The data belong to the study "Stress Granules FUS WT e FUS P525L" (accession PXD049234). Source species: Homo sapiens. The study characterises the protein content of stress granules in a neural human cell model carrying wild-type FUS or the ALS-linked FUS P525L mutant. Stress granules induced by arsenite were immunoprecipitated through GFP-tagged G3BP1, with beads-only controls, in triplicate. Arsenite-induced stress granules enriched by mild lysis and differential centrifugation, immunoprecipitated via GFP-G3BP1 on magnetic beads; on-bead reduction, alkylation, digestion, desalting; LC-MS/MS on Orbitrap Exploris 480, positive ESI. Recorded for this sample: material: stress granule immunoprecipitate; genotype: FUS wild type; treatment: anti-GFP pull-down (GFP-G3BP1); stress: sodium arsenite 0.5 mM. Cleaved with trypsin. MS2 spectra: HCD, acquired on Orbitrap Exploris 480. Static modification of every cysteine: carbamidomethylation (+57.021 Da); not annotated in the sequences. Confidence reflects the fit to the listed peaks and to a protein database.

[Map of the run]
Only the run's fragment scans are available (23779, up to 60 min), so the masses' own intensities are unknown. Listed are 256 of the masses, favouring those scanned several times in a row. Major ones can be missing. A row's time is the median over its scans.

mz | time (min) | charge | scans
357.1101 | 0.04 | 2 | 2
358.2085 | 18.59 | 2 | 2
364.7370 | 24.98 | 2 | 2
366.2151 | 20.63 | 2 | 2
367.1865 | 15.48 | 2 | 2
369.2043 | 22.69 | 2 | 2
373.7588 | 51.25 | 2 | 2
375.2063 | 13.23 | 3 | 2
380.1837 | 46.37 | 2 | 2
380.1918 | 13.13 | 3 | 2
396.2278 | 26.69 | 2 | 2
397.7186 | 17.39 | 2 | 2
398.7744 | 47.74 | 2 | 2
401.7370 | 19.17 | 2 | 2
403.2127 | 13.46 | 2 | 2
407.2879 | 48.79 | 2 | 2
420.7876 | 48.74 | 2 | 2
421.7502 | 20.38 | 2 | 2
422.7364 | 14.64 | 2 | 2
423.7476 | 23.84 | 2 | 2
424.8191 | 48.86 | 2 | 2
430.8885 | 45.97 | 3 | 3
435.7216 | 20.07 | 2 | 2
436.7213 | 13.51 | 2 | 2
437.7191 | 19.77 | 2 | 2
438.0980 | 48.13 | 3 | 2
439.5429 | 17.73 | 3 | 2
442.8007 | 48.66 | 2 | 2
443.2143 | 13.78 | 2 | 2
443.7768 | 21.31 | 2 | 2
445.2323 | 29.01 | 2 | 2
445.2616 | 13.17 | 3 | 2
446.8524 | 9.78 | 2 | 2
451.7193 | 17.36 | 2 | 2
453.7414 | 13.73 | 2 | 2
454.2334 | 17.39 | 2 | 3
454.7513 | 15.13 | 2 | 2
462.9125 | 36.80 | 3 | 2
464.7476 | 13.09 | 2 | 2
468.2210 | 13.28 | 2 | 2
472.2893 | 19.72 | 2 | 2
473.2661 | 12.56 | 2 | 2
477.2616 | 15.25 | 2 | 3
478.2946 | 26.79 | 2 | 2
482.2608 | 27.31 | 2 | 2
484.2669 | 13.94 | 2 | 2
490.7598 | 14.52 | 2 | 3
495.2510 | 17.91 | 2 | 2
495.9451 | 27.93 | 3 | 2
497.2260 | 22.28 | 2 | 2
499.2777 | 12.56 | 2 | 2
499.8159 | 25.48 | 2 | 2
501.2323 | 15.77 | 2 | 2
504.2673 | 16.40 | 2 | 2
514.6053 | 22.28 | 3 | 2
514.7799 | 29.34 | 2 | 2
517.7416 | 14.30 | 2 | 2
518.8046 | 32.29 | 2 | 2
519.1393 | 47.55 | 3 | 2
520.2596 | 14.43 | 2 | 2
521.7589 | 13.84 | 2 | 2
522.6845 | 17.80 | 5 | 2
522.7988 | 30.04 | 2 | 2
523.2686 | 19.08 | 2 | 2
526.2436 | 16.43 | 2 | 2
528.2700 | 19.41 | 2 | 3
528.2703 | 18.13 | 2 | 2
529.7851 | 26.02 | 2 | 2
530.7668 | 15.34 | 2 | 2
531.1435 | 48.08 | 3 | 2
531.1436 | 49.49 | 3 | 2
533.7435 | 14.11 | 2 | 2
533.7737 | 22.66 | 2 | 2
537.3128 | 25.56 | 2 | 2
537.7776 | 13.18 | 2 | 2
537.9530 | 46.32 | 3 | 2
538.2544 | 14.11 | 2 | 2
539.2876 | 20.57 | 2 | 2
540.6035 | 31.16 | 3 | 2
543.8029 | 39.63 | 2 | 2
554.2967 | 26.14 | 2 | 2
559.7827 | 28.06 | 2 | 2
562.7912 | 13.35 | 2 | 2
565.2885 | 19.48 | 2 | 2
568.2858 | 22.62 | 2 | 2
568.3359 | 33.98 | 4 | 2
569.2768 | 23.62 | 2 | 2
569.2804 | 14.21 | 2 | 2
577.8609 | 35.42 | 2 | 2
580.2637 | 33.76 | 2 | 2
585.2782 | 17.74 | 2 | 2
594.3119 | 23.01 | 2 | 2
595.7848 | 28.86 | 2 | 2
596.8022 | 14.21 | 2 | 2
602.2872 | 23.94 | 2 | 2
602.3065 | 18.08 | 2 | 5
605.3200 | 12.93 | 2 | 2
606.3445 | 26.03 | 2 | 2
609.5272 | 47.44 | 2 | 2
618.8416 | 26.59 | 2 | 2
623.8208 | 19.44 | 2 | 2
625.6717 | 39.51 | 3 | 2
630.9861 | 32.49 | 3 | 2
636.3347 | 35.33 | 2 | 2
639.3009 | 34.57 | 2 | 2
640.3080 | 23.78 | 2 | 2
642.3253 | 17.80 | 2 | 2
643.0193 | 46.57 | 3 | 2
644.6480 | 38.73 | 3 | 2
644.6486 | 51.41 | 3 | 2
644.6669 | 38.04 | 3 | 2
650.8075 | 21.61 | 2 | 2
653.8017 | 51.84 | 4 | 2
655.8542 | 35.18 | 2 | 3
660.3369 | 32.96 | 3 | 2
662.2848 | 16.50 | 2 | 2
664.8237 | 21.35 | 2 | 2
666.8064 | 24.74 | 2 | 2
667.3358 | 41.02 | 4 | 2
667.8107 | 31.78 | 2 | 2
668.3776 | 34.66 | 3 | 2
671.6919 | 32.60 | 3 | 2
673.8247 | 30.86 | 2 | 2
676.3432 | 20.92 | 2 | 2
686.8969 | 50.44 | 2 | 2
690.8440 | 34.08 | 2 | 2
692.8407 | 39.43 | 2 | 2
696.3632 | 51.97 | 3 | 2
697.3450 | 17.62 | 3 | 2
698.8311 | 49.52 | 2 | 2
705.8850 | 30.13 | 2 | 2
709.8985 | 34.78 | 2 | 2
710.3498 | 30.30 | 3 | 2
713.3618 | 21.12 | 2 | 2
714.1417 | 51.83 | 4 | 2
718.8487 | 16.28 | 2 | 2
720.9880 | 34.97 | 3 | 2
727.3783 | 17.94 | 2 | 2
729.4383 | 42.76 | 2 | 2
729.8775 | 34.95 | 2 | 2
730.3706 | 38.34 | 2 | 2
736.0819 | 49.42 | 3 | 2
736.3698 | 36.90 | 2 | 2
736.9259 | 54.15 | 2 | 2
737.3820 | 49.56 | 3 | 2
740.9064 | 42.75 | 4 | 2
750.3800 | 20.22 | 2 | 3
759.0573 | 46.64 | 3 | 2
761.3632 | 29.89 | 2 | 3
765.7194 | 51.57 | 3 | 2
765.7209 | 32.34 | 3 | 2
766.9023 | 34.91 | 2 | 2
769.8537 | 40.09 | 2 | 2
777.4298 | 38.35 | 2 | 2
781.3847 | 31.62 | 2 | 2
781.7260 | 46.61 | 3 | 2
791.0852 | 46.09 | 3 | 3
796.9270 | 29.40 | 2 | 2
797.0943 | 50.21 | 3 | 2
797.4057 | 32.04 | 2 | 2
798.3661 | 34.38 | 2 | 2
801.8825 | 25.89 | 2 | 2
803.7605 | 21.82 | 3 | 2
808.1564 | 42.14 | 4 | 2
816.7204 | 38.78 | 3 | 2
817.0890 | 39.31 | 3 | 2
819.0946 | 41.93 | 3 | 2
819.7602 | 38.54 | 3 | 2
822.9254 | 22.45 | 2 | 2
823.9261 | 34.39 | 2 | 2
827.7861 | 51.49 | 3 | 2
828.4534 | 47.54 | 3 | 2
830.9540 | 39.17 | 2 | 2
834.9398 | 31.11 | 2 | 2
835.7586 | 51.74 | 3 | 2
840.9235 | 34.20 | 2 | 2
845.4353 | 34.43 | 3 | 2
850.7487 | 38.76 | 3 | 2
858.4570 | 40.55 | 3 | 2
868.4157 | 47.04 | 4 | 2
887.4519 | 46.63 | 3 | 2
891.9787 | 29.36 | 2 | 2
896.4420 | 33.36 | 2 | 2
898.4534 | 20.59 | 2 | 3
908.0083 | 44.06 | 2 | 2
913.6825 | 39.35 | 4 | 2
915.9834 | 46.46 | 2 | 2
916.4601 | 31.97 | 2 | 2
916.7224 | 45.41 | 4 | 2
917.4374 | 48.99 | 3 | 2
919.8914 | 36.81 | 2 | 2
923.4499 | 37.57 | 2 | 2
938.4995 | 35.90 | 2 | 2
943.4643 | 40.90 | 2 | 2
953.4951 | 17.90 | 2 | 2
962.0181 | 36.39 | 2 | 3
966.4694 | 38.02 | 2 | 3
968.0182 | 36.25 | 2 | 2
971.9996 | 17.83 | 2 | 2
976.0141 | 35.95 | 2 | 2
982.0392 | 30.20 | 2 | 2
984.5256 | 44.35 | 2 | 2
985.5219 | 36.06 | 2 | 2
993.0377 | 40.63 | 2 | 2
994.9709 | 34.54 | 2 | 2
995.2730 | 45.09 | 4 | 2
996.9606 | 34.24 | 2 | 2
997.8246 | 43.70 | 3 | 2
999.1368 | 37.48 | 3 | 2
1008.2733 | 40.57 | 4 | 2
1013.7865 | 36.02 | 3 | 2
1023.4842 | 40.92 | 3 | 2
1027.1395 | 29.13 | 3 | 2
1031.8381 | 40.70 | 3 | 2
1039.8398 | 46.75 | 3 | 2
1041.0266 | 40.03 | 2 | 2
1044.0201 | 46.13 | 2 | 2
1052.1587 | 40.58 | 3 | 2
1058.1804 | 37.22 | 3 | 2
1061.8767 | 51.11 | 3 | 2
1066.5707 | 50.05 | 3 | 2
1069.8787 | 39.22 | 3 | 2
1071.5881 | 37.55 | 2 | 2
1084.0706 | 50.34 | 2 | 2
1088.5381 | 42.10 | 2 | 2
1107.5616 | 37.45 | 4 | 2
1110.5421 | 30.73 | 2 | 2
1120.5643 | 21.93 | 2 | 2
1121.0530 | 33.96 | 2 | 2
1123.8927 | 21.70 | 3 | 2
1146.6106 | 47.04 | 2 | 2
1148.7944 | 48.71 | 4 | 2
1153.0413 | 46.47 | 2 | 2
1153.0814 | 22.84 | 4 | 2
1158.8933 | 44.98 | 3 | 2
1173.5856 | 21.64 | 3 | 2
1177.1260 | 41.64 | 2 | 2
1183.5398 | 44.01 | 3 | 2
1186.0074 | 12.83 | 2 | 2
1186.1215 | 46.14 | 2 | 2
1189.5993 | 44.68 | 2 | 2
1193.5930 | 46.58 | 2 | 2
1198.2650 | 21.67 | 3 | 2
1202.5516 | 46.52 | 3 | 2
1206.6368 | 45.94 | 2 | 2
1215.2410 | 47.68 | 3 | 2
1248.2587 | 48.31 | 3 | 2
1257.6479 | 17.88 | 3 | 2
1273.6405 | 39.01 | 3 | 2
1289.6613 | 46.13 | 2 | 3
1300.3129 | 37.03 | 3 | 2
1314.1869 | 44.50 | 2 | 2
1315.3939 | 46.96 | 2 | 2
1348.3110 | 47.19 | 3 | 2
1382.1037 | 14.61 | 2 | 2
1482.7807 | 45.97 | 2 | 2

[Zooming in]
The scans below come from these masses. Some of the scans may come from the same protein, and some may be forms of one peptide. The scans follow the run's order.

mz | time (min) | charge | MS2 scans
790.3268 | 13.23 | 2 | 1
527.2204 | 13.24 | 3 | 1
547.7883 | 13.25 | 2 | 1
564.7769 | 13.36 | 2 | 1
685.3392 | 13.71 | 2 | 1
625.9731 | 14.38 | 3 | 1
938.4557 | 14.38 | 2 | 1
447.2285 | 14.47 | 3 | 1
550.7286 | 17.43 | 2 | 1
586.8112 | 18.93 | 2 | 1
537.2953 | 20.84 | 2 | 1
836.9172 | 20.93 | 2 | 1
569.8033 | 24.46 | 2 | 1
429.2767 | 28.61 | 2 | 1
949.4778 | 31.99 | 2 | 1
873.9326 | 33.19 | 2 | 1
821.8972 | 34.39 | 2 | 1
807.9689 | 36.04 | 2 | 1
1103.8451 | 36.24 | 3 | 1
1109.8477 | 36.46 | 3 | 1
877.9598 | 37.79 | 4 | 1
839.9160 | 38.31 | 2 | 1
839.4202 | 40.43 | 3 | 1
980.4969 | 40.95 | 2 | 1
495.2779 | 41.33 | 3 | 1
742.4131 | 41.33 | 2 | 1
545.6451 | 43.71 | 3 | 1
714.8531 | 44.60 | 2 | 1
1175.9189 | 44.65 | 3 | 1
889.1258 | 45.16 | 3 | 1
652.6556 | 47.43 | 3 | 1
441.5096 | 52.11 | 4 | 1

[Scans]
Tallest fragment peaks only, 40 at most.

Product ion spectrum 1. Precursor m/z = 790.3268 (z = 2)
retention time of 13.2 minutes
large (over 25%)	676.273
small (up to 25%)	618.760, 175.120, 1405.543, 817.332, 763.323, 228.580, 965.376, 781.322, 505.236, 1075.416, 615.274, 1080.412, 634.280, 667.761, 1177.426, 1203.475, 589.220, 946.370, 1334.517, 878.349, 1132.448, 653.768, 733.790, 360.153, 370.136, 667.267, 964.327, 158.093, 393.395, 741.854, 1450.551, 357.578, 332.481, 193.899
Call: IDDRDSDEEGASDR
Confidence: 99%
Ion assignments: y1-17 (158.09) | y1 (175.12) | y3-17 (360.15) | y5 (505.24) | b5 (615.27) | y11^2+ (618.76) | y6 (634.28) | y12-18^2+ (667.27) | y12-17^2+ (667.76) | y12^2+ (676.27) | y13^2+ (733.79) | y7 (763.32) | p-18^2+ (781.32) | b7 (817.33) | y8 (878.35) | b8 (946.37) | y9 (965.38) | b9 (1075.42) | y10 (1080.41) | b10 (1132.45) | b11 (1203.48) | y12-17 (1334.52) | b13 (1405.54)

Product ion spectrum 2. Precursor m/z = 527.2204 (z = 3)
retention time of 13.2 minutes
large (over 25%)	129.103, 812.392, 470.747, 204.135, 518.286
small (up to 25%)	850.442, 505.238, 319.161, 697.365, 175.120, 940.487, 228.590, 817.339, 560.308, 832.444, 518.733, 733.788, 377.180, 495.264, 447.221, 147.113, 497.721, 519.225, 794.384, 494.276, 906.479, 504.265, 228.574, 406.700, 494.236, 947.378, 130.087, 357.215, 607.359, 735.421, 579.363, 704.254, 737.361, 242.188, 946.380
The same neutral mass as scan 1, at another charge and at about the same time. Shared peaks include that scan's b7, b8, y1, y5 and y13^2+.
Call: IDDRDSDEEGASDR
Confidence: 90%
Ion assignments: y1 (175.12) | y3 (377.18) | y5 (505.24) | y13^2+ (733.79) | b7 (817.34) | b8 (946.38) | y9-18 (947.38)

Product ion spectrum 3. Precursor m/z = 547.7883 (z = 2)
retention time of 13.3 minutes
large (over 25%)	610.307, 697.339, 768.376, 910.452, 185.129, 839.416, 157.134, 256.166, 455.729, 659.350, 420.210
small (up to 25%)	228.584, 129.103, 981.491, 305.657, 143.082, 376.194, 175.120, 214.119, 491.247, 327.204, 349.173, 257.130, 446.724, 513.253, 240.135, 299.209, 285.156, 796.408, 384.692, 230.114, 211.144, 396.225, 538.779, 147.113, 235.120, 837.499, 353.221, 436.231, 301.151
Call: LAAAASPHSGGR
Confidence: 99%
Ion assignments: internal AA (143.08) | a2 (157.13) | y1 (175.12) | b2 (185.13) | internal AAA (214.12) | internal AAS (230.11) | internal PH (235.12) | b3 (256.17) | internal AAAA (285.16) | a4 (299.21) | internal AAAS (301.15) | y6^2+ (305.66) | b4 (327.20) | y7^2+ (349.17) | y4 (376.19) | y8^2+ (384.69) | y9^2+ (420.21) | y10-18^2+ (446.72) | y10^2+ (455.73) | y11^2+ (491.25) | y5 (513.25) | y6 (610.31) | y7 (697.34) | y8 (768.38) | y9 (839.42) | y10 (910.45) | y11 (981.49)

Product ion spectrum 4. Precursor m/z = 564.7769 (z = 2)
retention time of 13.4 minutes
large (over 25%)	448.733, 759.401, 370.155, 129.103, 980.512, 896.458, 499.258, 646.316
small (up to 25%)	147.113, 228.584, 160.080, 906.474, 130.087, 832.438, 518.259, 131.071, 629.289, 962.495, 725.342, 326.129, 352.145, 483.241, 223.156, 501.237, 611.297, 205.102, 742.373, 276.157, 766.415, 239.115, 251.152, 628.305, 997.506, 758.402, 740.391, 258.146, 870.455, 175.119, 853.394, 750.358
Call: MTHLQNQEK
Confidence: 99%
Ion assignments: y1-18 (129.10) | y1-17 (130.09) | y1 (147.11) | a2 (205.10) | internal HL-28 (223.16) | internal TH (239.12) | internal HL (251.15) | y2-18 (258.15) | y2 (276.16) | b3-18 (352.15) | b3 (370.16) | y7^2+ (448.73) | b4 (483.24) | y8^2+ (499.26) | y4-17 (501.24) | y4 (518.26) | b5 (611.30) | y5-18 (628.31) | y5-17 (629.29) | y5 (646.32) | b6 (725.34) | y6-17 (742.37) | y6 (759.40) | b7 (853.39) | y7 (896.46) | y8 (997.51)

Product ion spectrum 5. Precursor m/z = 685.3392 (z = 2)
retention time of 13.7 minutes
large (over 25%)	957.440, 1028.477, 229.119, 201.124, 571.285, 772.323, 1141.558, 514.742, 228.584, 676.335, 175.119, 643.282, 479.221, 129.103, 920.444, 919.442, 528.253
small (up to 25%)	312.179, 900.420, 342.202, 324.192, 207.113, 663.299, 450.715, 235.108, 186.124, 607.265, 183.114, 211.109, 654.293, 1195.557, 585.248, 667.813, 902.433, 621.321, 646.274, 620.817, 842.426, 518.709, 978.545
Call: EVLAGKEDSEHR
Confidence: 99%
Ion assignments: y1 (175.12) | internal GK (186.12) | a2 (201.12) | b2-18 (211.11) | b2 (229.12) | y2 (312.18) | b3-18 (324.19) | b3 (342.20) | y7^2+ (450.72) | y8^2+ (479.22) | y9^2+ (514.74) | y4 (528.25) | y10^2+ (571.29) | y11^2+ (620.82) | y11^2+ isotope (621.32) | y5 (643.28) | p-18^2+ (676.34) | y6 (772.32) | b8 (842.43) | y7 (900.42) | y8 (957.44) | y9 (1028.48) | y10 (1141.56) | b11 (1195.56)

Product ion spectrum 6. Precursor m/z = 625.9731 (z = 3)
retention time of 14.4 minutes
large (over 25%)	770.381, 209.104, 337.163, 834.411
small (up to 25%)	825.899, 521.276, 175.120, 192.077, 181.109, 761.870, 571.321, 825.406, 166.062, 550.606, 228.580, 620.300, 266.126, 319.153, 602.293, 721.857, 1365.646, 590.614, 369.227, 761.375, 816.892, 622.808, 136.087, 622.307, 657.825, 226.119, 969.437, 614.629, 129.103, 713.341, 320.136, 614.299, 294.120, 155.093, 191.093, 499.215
Call: AHQPQASDANREPVAER
Confidence: 99%
Ion assignments: y1 (175.12) | a2 (181.11) | b2-18 (191.09) | b2 (209.10) | internal QP (226.12) | internal HQ (266.13) | b3-18 (319.15) | b3-17 (320.14) | b3 (337.16) | internal PQASD (499.22) | y9^2+ (521.28) | y5 (571.32) | y16^3+ (602.29) | p-17^3+ (620.30) | y11^2+ (622.31) | y11^2+ isotope (622.81) | y12^2+ (657.83) | y13-17^2+ (713.34) | y13^2+ (721.86) | y14-18^2+ (761.38) | y14-17^2+ (761.87) | y14^2+ (770.38) | y15-18^2+ (825.41) | y15-17^2+ (825.90) | y15^2+ (834.41)

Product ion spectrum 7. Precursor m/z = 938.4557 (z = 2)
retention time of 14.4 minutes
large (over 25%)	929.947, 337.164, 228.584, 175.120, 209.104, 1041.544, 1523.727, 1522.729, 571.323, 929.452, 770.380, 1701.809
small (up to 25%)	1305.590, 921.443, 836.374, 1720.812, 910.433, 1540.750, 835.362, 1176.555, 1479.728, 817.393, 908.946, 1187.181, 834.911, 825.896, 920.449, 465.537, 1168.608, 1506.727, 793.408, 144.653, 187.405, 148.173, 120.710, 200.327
Same neutral mass as scan 6, at another charge and at about the same time. Recurring here: that scan's b2, b3, y1, y5 and y14^2+.
Call: AHQPQASDANREPVAER
Confidence: 90%
Ion assignments: y1 (175.12) | b2 (209.10) | b3 (337.16) | y5 (571.32) | y14^2+ (770.38) | y15-17^2+ (825.90) | b8 (835.36) | p-18^2+ (929.45) | p-17^2+ (929.95) | y9 (1041.54) | b11 (1176.56) | b12 (1305.59) | y14-17 (1522.73) | y14-17 isotope (1523.73) | b16 (1701.81)

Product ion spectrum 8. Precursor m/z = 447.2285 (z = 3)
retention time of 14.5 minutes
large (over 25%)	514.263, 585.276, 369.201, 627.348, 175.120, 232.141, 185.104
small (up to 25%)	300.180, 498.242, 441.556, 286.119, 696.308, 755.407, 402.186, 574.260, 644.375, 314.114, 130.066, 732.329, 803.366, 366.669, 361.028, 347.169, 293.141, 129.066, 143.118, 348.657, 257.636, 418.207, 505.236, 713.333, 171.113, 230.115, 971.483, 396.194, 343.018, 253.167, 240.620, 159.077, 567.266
Call: LREDLQSEHGR
Confidence: 99%
Ion assignments: y1 (175.12) | y3^2+ (185.10) | y2 (232.14) | y4-18^2+ (240.62) | b2-17 (253.17) | b4^2+ (257.64) | y5^2+ (293.14) | y6-17^2+ (348.66) | y3 (369.20) | p-17^3+ (441.56) | y4 (498.24) | b4 (514.26) | y5-18 (567.27) | y5 (585.28) | b5 (627.35) | y6-17 (696.31) | y6 (713.33) | b6 (755.41) | b8 (971.48)

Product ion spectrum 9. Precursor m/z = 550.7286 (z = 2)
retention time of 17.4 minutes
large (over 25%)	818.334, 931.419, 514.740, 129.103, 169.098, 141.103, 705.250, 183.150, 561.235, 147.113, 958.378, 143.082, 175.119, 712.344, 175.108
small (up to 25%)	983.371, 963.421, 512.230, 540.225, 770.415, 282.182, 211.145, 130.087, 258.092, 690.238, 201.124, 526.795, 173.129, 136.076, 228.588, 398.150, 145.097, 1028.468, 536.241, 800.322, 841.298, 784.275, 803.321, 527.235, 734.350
Call: AAMEHPCEGV
Confidence: 60%
Ion assignments: b2 (143.08) | y2 (175.11) | a5 (512.23) | b5 (540.23) | y5 (561.24) | y8 (958.38) | b9 (983.37)

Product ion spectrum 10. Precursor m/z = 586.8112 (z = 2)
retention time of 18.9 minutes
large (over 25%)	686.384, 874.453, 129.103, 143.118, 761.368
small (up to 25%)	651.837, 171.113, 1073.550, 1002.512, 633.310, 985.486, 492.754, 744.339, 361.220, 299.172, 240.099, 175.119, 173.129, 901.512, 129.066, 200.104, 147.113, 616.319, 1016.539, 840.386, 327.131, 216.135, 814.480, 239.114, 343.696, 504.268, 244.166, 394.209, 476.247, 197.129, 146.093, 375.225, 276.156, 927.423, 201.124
Call: VAQLQEEVEK
Confidence: 99%
Ion assignments: y1-18 (129.10) | a2 (143.12) | y1 (147.11) | b2 (171.11) | internal AQ (200.10) | y2 (276.16) | b3 (299.17) | y3 (375.23) | y8-18^2+ (492.75) | y4 (504.27) | y5 (633.31) | y6-17 (744.34) | y6 (761.37) | y7 (874.45) | y8-17 (985.49) | y8 (1002.51) | y9 (1073.55)
Probable second peptide in the scan: QQSIAGSADSKPIDVSR (3+), giving y1 (175.12) | y3 (361.22) | y4 (476.25) | y6 (686.38) | y7 (814.48) | y8 (901.51) | y9 (1016.54)

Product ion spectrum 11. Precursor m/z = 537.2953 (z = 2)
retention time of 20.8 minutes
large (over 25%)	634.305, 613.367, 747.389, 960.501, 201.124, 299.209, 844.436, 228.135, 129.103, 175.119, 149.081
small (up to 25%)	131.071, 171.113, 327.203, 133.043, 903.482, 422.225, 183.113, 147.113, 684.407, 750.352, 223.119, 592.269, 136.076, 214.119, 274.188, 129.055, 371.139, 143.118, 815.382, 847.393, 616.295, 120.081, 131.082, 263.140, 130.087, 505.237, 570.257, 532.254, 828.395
Call: LGGVLPDSTSK
Confidence: 99%
Ion assignments: y1-18 (129.10) | y1-17 (130.09) | a2 (143.12) | y1 (147.11) | b2 (171.11) | internal GGV (214.12) | b3 (228.14) | a4 (299.21) | b4 (327.20) | y4 (422.23) | y6-18 (616.30) | y6 (634.31) | y7 (747.39) | y9 (903.48) | y10 (960.50)

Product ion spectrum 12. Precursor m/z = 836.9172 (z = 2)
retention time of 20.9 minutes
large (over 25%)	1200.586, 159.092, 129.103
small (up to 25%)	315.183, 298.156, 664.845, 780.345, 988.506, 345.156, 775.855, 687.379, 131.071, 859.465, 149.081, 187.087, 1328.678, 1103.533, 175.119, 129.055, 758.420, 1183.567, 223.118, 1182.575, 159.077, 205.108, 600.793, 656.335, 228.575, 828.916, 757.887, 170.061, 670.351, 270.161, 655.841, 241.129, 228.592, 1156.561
Call: SAWKPDETAPQSSLR
Confidence: 99%
Ion assignments: b2 (159.08) | Imm-W (159.09) | y1 (175.12) | internal WK (315.18) | b3 (345.16) | y11^2+ (600.79) | y12-18^2+ (655.84) | y12-17^2+ (656.34) | y12^2+ (664.85) | y6-17 (670.35) | y6 (687.38) | y13^2+ (757.89) | y7 (758.42) | y8 (859.47) | y9 (988.51) | y10 (1103.53) | y11-18 (1182.58) | y11-17 (1183.57) | y11 (1200.59) | y12 (1328.68)

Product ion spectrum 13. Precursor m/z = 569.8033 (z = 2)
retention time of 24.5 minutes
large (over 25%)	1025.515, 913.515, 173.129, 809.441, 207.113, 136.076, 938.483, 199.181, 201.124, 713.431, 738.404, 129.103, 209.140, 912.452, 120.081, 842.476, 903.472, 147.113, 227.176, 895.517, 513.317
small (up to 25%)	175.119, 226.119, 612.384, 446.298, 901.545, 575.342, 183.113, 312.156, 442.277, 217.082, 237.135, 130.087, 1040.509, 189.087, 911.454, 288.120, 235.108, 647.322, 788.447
Call: ISEAYESLVK
Confidence: 99%
Ion assignments: y1-18 (129.10) | y1-17 (130.09) | Imm-Y (136.08) | y1 (147.11) | a2 (173.13) | b2-18 (183.11) | internal SE-28 (189.09) | b2 (201.12) | internal AY-28 (207.11) | internal SE (217.08) | internal AY (235.11) | internal SEA (288.12) | b3-18 (312.16) | y4 (446.30) | y5 (575.34) | y6 (738.40) | y7 (809.44) | y8 (938.48) | y9 (1025.52)

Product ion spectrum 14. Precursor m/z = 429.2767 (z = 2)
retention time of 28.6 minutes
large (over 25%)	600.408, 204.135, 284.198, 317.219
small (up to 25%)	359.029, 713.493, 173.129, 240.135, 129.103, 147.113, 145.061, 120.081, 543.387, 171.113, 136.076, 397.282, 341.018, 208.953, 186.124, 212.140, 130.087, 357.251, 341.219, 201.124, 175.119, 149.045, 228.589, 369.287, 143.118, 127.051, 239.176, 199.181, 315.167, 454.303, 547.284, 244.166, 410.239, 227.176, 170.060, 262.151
Call: GSIGLLLGK
Confidence: 99%
Ion assignments: b2-18 (127.05) | y1-18 (129.10) | y1-17 (130.09) | internal IG-28 (143.12) | b2 (145.06) | y1 (147.11) | internal IG (171.11) | internal SI-28 (173.13) | y2-18 (186.12) | internal LL-28 (199.18) | internal SI (201.12) | y2 (204.14) | internal LL (227.18) | b3-18 (240.14) | internal IGL (284.20) | b4 (315.17) | y3 (317.22) | y7^2+ (357.25) | internal IGLL (397.28) | b5-18 (410.24) | y5 (543.39) | y6 (600.41) | y7 (713.49)

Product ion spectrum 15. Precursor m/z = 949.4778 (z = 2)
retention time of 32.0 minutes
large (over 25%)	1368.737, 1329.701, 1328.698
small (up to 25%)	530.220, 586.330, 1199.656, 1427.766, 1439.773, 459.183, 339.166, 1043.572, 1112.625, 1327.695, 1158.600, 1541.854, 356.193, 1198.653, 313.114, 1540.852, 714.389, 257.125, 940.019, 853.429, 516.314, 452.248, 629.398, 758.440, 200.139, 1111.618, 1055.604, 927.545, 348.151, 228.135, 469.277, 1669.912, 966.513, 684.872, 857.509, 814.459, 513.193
Call: DSQQAPLDGEVELLQQK
Confidence: 99%
Ion assignments: internal QQ (257.13) | b3-18 (313.11) | b4 (459.18) | b5-17 (513.19) | y4 (516.31) | b5 (530.22) | y5 (629.40) | y12^2+ (684.87) | y6 (758.44) | y7 (857.51) | y9 (1043.57) | y10 (1158.60) | y12 (1368.74) | y13 (1439.77)

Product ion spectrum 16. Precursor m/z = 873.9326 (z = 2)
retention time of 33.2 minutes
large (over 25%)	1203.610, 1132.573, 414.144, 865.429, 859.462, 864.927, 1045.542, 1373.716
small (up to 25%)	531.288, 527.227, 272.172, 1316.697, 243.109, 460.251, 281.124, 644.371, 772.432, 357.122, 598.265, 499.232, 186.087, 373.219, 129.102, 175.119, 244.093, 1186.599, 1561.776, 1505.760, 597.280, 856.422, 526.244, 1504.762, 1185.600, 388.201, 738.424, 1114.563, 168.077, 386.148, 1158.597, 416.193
Call: QGGMGLASWSQLASTPR
Confidence: 99%
Ion assignments: b2-18 (168.08) | y1 (175.12) | b2 (186.09) | b3 (243.11) | y2 (272.17) | b4-17 (357.12) | y3 (373.22) | b5-17 (414.14) | y4 (460.25) | b6-18 (526.24) | b6-17 (527.23) | y5 (531.29) | b7-18 (597.28) | b7-17 (598.27) | y6 (644.37) | y7 (772.43) | y8 (859.46) | p-18^2+ (864.93) | p-18^2+ isotope (865.43) | y9 (1045.54) | y10-18 (1114.56) | y10 (1132.57) | y11-18 (1185.60) | y11-18 isotope (1186.60) | y11 (1203.61) | y12 (1316.70) | y13 (1373.72) | y14 (1504.76) | y14 isotope (1505.76) | y15 (1561.78)

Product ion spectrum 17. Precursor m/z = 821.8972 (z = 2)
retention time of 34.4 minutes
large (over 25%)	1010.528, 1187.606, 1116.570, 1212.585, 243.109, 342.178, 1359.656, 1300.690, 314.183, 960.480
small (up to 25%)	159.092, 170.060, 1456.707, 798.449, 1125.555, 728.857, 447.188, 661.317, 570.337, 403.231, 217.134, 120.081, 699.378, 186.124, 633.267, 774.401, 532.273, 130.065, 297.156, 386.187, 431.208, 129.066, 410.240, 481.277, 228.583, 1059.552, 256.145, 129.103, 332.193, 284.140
Call: WPFSDPDVEGQLPR
Confidence: 99%
Ion assignments: Imm-F (120.08) | Imm-W (159.09) | a2 (256.15) | b2 (284.14) | b3 (431.21) | internal PFSD (447.19) | y5 (570.34) | b5 (633.27) | y6 (699.38) | y13^2+ (728.86) | y7 (798.45) | y9 (1010.53) | y10 (1125.56) | y11 (1212.59) | y12 (1359.66) | y13 (1456.71)

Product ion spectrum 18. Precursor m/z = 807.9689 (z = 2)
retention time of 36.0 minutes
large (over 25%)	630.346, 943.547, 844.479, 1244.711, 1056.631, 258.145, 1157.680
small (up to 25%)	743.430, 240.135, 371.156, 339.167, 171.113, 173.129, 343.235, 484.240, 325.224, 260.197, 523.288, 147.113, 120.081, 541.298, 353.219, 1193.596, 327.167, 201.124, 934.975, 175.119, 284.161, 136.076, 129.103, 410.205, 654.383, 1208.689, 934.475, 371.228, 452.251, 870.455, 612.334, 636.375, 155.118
Call: LGSISTLVTLPTGDIK
Confidence: 99%
Ion assignments: y1-18 (129.10) | y1 (147.11) | b2 (171.11) | internal SI-28 (173.13) | internal SI (201.12) | b3-18 (240.14) | b3 (258.15) | y2 (260.20) | a4 (343.24) | b4-18 (353.22) | internal PTGD (371.16) | b4 (371.23) | internal PTGDI (484.24) | b6-18 (541.30) | y6-18 (612.33) | y6 (630.35) | b7-18 (654.38) | y7 (743.43) | y8 (844.48) | y9 (943.55) | y10 (1056.63) | y11 (1157.68) | y12 (1244.71)

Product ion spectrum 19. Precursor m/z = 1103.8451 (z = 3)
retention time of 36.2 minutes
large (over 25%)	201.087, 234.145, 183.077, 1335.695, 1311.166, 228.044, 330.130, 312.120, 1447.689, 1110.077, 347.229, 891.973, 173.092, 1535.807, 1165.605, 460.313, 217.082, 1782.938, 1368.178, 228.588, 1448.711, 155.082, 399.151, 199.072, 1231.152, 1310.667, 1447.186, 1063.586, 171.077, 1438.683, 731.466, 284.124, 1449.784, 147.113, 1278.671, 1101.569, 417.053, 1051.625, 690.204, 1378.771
Call: ESE[-18.0106]SCDCLQGFQLTHSLGGGTGSGMGTLLISK
Confidence: 15%
Lower-ranked matches: ESES[-18.0106]CDCLQGFQLTHSLGGGTGSGMGTLLISK 10%; ESESCD[-18.0106]CLQGFQLTHSLGGGTGSGMGTLLISK 10%
The site of the modification is ambiguous.
Ion assignments under the best match: y1 (147.11) | b2-18 (199.07) | b2 (217.08) | y2 (234.15) | y3 (347.23) | y4 (460.31) | b6 (690.20) | y7 (731.47) | y11 (1063.59) | y23-17^2+ (1101.57) | y23^2+ (1110.08) | y24-17^2+ (1165.61) | y14 (1278.67) | y26^2+ (1310.67) | y26^2+ isotope (1311.17) | y15 (1335.70) | y27^2+ (1368.18) | y17 (1535.81)

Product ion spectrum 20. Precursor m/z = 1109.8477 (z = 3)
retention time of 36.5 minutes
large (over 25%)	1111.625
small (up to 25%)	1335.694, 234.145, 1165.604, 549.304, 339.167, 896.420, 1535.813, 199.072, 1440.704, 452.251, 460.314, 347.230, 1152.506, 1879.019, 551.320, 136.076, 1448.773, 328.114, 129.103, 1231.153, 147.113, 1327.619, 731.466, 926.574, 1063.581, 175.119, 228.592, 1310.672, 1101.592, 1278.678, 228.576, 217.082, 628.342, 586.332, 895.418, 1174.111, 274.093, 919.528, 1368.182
Call: ESESCDCLQGFQLTHSLGGGTGSGMGTLLISK
Confidence: 90%
Ion assignments: y1-18 (129.10) | y1 (147.11) | b2-18 (199.07) | b2 (217.08) | y2 (234.15) | b3-18 (328.11) | y3 (347.23) | y4 (460.31) | y7 (731.47) | y9 (919.53) | y11 (1063.58) | y24-17^2+ (1165.60) | y24^2+ (1174.11) | y14 (1278.68) | y26^2+ (1310.67) | y15 (1335.69) | y27^2+ (1368.18) | y16 (1448.77) | y17 (1535.81)

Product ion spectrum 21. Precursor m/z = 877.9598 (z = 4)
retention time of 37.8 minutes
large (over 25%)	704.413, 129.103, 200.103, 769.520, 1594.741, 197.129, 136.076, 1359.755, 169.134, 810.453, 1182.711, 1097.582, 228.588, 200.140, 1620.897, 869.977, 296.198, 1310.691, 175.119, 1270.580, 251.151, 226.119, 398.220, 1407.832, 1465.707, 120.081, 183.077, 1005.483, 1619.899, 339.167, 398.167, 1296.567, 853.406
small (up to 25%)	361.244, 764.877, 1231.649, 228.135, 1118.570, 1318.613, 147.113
Call: AQVTGDVEASHDAALEPVVPDPQGDLQPVLVTLK
Confidence: 90%
Ion assignments: y1-18 (129.10) | y1 (147.11) | b2-17 (183.08) | b2 (200.10) | internal PVV (296.20) | y3 (361.24) | internal DPQG (398.17) | y13^2+ (704.41) | y7 (769.52) | y15^2+ (810.45) | b9-18 (853.41) | y11 (1182.71) | y25-18^2+ (1310.69) | y13 (1407.83) | b15 (1465.71) | b16 (1594.74) | y15 (1619.90) | y15 isotope (1620.90)

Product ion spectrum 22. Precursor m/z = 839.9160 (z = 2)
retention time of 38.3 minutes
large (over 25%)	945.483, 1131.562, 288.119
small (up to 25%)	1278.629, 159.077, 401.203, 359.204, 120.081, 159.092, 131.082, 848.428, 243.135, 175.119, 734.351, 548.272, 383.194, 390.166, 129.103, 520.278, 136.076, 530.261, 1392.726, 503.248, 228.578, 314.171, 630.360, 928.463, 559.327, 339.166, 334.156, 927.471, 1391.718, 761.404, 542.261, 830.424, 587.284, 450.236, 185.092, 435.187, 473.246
Call: SAELFWPSMASLPSR
Confidence: 99%
Ion assignments: Imm-F (120.08) | a2 (131.08) | b2 (159.08) | Imm-W (159.09) | y1 (175.12) | internal PS (185.09) | internal EL (243.14) | b3 (288.12) | internal AEL (314.17) | internal FW (334.16) | y3 (359.20) | b4-18 (383.19) | b4 (401.20) | y9^2+ (473.25) | a5 (520.28) | b5-18 (530.26) | b5 (548.27) | internal PSMASL (587.28) | y6 (630.36) | b6 (734.35) | y7 (761.40) | y8-18 (830.42) | y8 (848.43) | y9-18 (927.47) | y9-17 (928.46) | y9 (945.48) | y10 (1131.56) | y11 (1278.63) | y12 (1391.72) | y12 isotope (1392.73)

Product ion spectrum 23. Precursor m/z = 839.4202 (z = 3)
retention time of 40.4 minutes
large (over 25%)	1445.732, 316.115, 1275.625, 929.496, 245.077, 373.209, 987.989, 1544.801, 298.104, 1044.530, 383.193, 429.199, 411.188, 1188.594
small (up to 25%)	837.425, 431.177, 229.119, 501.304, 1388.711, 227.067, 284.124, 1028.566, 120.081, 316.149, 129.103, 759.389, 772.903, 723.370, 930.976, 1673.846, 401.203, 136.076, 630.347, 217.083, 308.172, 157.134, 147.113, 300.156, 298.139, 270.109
Call: EDALLDSVEVGLSCVGLEEKPEK
Confidence: 99%
Ion assignments: y1-18 (129.10) | y1 (147.11) | a2 (217.08) | b2-18 (227.07) | internal LD (229.12) | b2 (245.08) | b3-18 (298.10) | internal LDS-18 (298.14) | internal DAL (300.16) | b3 (316.12) | internal LDS (316.15) | y3 (373.21) | a4 (401.20) | b4-18 (411.19) | b4 (429.20) | internal DSVE (431.18) | y4 (501.30) | y5 (630.35) | y13^2+ (723.37) | y6 (759.39) | y14^2+ (772.90) | y15^2+ (837.43) | y8 (929.50) | y18^2+ (987.99) | y9 (1028.57) | y19^2+ (1044.53) | y10 (1188.59) | y11 (1275.63) | y12 (1388.71) | y13 (1445.73) | y14 (1544.80) | y15 (1673.85)

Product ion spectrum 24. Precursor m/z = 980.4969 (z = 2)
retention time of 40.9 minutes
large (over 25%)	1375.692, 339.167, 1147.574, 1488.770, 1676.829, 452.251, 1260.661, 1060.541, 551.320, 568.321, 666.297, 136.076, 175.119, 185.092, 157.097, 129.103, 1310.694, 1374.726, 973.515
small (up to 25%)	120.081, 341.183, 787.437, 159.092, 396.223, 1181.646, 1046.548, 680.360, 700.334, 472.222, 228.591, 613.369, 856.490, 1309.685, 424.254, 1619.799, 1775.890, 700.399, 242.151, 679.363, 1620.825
Call: SPVGMLDLSSWSSPEVLR
Confidence: 99%
Ion assignments: a2 (157.10) | Imm-W (159.09) | y1 (175.12) | b2 (185.09) | b4 (341.18) | b5 (472.22) | y5 (613.37) | b7 (700.33) | y6 (700.40) | y7 (787.44) | y8 (973.52) | y9 (1060.54) | y10 (1147.57) | y11 (1260.66) | y12 (1375.69) | y13 (1488.77) | y14 (1619.80) | y15 (1676.83) | y16 (1775.89)

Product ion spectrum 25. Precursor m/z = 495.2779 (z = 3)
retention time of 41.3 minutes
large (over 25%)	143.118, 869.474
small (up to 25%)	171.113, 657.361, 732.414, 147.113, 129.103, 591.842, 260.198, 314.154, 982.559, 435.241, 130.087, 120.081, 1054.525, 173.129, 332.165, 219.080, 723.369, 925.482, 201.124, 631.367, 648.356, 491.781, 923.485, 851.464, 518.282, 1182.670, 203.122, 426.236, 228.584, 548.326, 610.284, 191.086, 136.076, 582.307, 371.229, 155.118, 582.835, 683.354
Call: AVMSLLHTLEELK
Confidence: 99%
Ion assignments: y1-18 (129.10) | y1-17 (130.09) | a2 (143.12) | y1 (147.11) | b2 (171.11) | internal SL-28 (173.13) | internal MS-28 (191.09) | internal SL (201.12) | internal MS (219.08) | y2 (260.20) | internal MSL-18 (314.15) | internal MSL (332.17) | y3-18 (371.23) | y7-18^2+ (426.24) | y7^2+ (435.24) | y8^2+ (491.78) | y4 (518.28) | y9^2+ (548.33) | y10-18^2+ (582.84) | y10^2+ (591.84) | y5 (631.37) | y11-18^2+ (648.36) | y11^2+ (657.36) | y6 (732.41) | y7-18 (851.46) | y7 (869.47) | y8 (982.56) | y10 (1182.67)

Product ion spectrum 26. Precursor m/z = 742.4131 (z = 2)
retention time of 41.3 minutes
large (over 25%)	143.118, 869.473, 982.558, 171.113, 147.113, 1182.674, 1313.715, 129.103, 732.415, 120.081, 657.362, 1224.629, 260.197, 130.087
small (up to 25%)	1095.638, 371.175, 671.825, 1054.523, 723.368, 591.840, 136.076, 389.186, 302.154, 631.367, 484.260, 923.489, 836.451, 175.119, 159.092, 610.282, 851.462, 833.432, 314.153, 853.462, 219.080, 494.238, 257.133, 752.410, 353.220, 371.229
The same neutral mass as scan 25, at another charge and at about the same time. Recurring here: that scan's y2, y5, y6, y7, y8, y10, y10^2+ and y11^2+.
Call: AVMSLLHTLEELK
Confidence: 99%
Ion assignments: y1-18 (129.10) | y1-17 (130.09) | a2 (143.12) | y1 (147.11) | b2 (171.11) | internal MS (219.08) | y2 (260.20) | b3 (302.15) | b4-18 (371.18) | y3-18 (371.23) | b4 (389.19) | b5-18 (484.26) | y10^2+ (591.84) | y5 (631.37) | y11^2+ (657.36) | y6 (732.42) | b7 (752.41) | y7-18 (851.46) | b8 (853.46) | y7 (869.47) | y8 (982.56) | y9 (1095.64) | y10 (1182.67) | b11 (1224.63) | y11 (1313.72)

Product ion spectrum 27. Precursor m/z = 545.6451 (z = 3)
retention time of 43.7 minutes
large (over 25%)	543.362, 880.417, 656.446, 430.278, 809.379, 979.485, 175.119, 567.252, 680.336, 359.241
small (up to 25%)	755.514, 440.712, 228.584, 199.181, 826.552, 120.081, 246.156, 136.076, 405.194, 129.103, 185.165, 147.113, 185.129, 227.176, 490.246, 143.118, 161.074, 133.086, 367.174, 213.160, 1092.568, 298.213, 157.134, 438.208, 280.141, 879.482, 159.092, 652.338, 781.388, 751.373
Call: AAHSAELEAVLLALAR
Confidence: 99%
Ion assignments: internal LA-28 (157.13) | y1 (175.12) | internal LA (185.13) | internal VL-28 (185.17) | internal LL-28 (199.18) | internal VL (213.16) | internal LL (227.18) | y2 (246.16) | b3 (280.14) | internal LLA (298.21) | y3 (359.24) | b4 (367.17) | b8^2+ (405.19) | y4 (430.28) | b5 (438.21) | b9^2+ (440.71) | b10^2+ (490.25) | y5 (543.36) | b6 (567.25) | a7 (652.34) | y6 (656.45) | b7 (680.34) | y7 (755.51) | a8 (781.39) | b8 (809.38) | y8 (826.55) | b9 (880.42) | b10 (979.49) | b11 (1092.57)

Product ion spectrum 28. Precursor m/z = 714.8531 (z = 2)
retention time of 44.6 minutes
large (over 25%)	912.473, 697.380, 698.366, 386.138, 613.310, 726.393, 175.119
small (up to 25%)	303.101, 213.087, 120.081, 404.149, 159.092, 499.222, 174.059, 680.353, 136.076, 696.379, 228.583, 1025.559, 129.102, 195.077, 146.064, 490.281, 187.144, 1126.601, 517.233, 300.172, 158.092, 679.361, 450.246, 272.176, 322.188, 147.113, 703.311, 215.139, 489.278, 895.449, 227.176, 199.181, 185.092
Call: [+42.0106]-METIWIYQFR
Confidence: 99%
Ion assignments: Imm-F (120.08) | Imm-Y (136.08) | a1 (146.06) | y1-17 (158.09) | Imm-W (159.09) | b1 (174.06) | y1 (175.12) | internal TI-28 (187.14) | internal TI (215.14) | internal IW-28 (272.18) | internal IW (300.17) | b2 (303.10) | y2 (322.19) | b3-18 (386.14) | b3 (404.15) | y3 (450.25) | b4-18 (499.22) | b4 (517.23) | y4 (613.31) | b5 (703.31) | y5 (726.39) | y6-17 (895.45) | y6 (912.47) | y7 (1025.56) | y8 (1126.60)

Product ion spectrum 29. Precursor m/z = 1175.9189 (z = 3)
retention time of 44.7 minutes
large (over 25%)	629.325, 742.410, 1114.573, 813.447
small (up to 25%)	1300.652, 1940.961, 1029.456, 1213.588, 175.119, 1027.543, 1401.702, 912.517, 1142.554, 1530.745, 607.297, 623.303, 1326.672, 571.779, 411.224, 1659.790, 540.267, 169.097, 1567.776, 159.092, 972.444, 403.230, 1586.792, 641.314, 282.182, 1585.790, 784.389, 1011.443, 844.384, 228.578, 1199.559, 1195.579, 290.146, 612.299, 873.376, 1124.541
Call: VGLCLDDAGAGLALSTAPALEETWSDVALPELDR
Confidence: 99%
Ion assignments: Imm-W (159.09) | internal AP (169.10) | y1 (175.12) | internal PAL (282.18) | y2 (290.15) | y3 (403.23) | internal PALE (411.22) | internal PALEE (540.27) | y5-17 (612.30) | y5 (629.33) | internal PALEET (641.31) | y6 (742.41) | y7 (813.45) | b8 (844.38) | y8 (912.52) | b10 (972.44) | y9 (1027.54) | y10 (1114.57) | b12-18 (1124.54) | b12 (1142.55) | b13-18 (1195.58) | b13 (1213.59) | y11 (1300.65) | b14 (1326.67) | y12 (1401.70) | y13 (1530.75) | b17-18 (1567.78) | b17 (1585.79) | b17 isotope (1586.79) | y14 (1659.79) | y17 (1940.96)

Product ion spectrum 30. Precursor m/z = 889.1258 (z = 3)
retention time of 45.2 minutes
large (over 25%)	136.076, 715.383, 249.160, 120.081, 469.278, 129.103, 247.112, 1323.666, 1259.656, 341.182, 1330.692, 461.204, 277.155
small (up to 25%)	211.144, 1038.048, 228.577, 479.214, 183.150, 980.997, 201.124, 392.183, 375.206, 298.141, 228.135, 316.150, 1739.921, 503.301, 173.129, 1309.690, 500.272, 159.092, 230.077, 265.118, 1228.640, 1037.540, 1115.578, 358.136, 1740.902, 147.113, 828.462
Call: LYDSILASLDMLAGCTLIPDKKPM
Confidence: 99%
Ion assignments: Imm-Y (136.08) | internal SI-28 (173.13) | internal IP-28 (183.15) | internal SI (201.12) | internal IP (211.14) | y2 (247.11) | a2 (249.16) | b2 (277.16) | internal DSI-18 (298.14) | internal DSI (316.15) | internal PDK (341.18) | y3 (375.21) | b3 (392.18) | b4-18 (461.20) | internal PDKK (469.28) | b4 (479.21) | y4 (503.30) | y6 (715.38) | y7 (828.46) | y18^2+ (981.00) | y19^2+ (1037.54) | y19^2+ isotope (1038.05) | y11 (1259.66) | y12 (1330.69)

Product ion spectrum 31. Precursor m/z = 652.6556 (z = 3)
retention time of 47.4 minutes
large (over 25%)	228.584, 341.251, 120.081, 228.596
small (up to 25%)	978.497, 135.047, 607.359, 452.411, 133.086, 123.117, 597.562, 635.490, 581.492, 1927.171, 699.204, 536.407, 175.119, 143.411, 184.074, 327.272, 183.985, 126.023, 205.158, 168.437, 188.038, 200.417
Call: no reliable match

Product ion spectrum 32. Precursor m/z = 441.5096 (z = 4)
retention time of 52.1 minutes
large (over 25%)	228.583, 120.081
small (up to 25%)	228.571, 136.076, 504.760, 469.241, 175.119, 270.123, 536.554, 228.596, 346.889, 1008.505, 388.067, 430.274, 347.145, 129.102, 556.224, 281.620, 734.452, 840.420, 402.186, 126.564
Compared with scan 27, the neutral mass is about 128.10 Da heavier. Shared peaks include scan 27's y1 and y4. Shifted by that mass, divided by the ion's charge: that scan's b8^2+ to 469.24 (b9^2+ here), b9 to 1008.51 (b10 here), b9^2+ to 504.76 (b10^2+ here).
Call: KAAHSAELEAVLLALAR
Confidence: 90%
Ion assignments: y1 (175.12) | y4 (430.27) | b9^2+ (469.24) | b10^2+ (504.76) | b10 (1008.51)

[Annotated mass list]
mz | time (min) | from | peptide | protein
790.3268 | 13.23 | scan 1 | IDDRDSDEEGASDR | DDX54
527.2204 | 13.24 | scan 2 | IDDRDSDEEGASDR | DDX54
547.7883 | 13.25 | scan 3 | LAAAASPHSGGR | PCNT
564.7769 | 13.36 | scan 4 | MTHLQNQEK | PCNT
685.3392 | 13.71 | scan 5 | EVLAGKEDSEHR | PCNT
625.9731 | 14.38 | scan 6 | AHQPQASDANREPVAER | CEP68
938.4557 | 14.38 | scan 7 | AHQPQASDANREPVAER | CEP68
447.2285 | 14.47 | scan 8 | LREDLQSEHGR | PCNT
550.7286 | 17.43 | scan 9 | AAMEHPCEGV (uncertain) | CEP68, if the peptide is right
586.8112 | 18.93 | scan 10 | VAQLQEEVEK | PCNT
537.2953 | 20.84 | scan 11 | LGGVLPDSTSK | PCNT
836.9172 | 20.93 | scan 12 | SAWKPDETAPQSSLR | PCNT
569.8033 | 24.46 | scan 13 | ISEAYESLVK | AMOTL1
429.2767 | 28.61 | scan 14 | GSIGLLLGK | AMOTL1
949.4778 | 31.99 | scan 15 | DSQQAPLDGEVELLQQK | PCNT
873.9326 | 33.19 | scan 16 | QGGMGLASWSQLASTPR | CEP68
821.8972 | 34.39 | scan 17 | WPFSDPDVEGQLPR | CEP68
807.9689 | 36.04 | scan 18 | LGSISTLVTLPTGDIK | CEP68
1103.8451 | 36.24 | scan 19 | ESE[-18.0106]SCDCLQGFQLTHSLGGGTGSGMGTLLISK (only a guess) | TUBB2B (or a close relative), if the peptide is right
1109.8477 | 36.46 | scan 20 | ESESCDCLQGFQLTHSLGGGTGSGMGTLLISK | TUBB2B (or a close relative)
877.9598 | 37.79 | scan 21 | AQVTGDVEASHDAALEPVVPDPQGDLQPVLVTLK | PCNT
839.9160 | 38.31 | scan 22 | SAELFWPSMASLPSR | AMOTL1
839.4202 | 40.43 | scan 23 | EDALLDSVEVGLSCVGLEEKPEK | PCNT
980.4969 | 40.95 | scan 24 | SPVGMLDLSSWSSPEVLR | PCNT
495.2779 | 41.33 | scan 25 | AVMSLLHTLEELK | PCNT
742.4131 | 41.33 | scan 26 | AVMSLLHTLEELK | PCNT
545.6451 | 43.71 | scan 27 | AAHSAELEAVLLALAR | PCNT
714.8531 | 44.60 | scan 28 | [+42.0106]-METIWIYQFR | RAB39A
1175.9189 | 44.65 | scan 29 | VGLCLDDAGAGLALSTAPALEETWSDVALPELDR | PCNT
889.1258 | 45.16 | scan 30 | LYDSILASLDMLAGCTLIPDKKPM | CEP68
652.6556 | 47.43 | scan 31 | no label | -
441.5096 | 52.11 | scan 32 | KAAHSAELEAVLLALAR | PCNT

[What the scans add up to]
- Scans 3, 4, 5, 8, 10, 11, 12, 15, 21, 23, 24, 25, 26, 27, 29 and 32: 15 peptides of Pericentrin (PCNT, O95613). These scans cover residues 419-429, 550-572, 1187-1220, 1349-1360, 1519-1535, 1578-1587, 1884-1900, 1976-2009, 2214-2231, 2530-2538, 3011-3023, 3096-3110, 3269-3280 and 3317-3327 of its 3336 residues.
- Scans 6, 7, 16, 17, 18 and 30: 5 peptides of Centrosomal protein of 68 kDa (CEP68, Q76N32). These scans cover residues 78-94, 386-402, 499-514, 600-613 and 724-747 of its 757 residues. Scan 9 may belong here too.
- Scans 13, 14 and 22: 3 peptides of Angiomotin-like protein 1 (AMOTL1, Q8IY63). These scans cover residues 479-488, 827-835 and 882-896 of its 956 residues.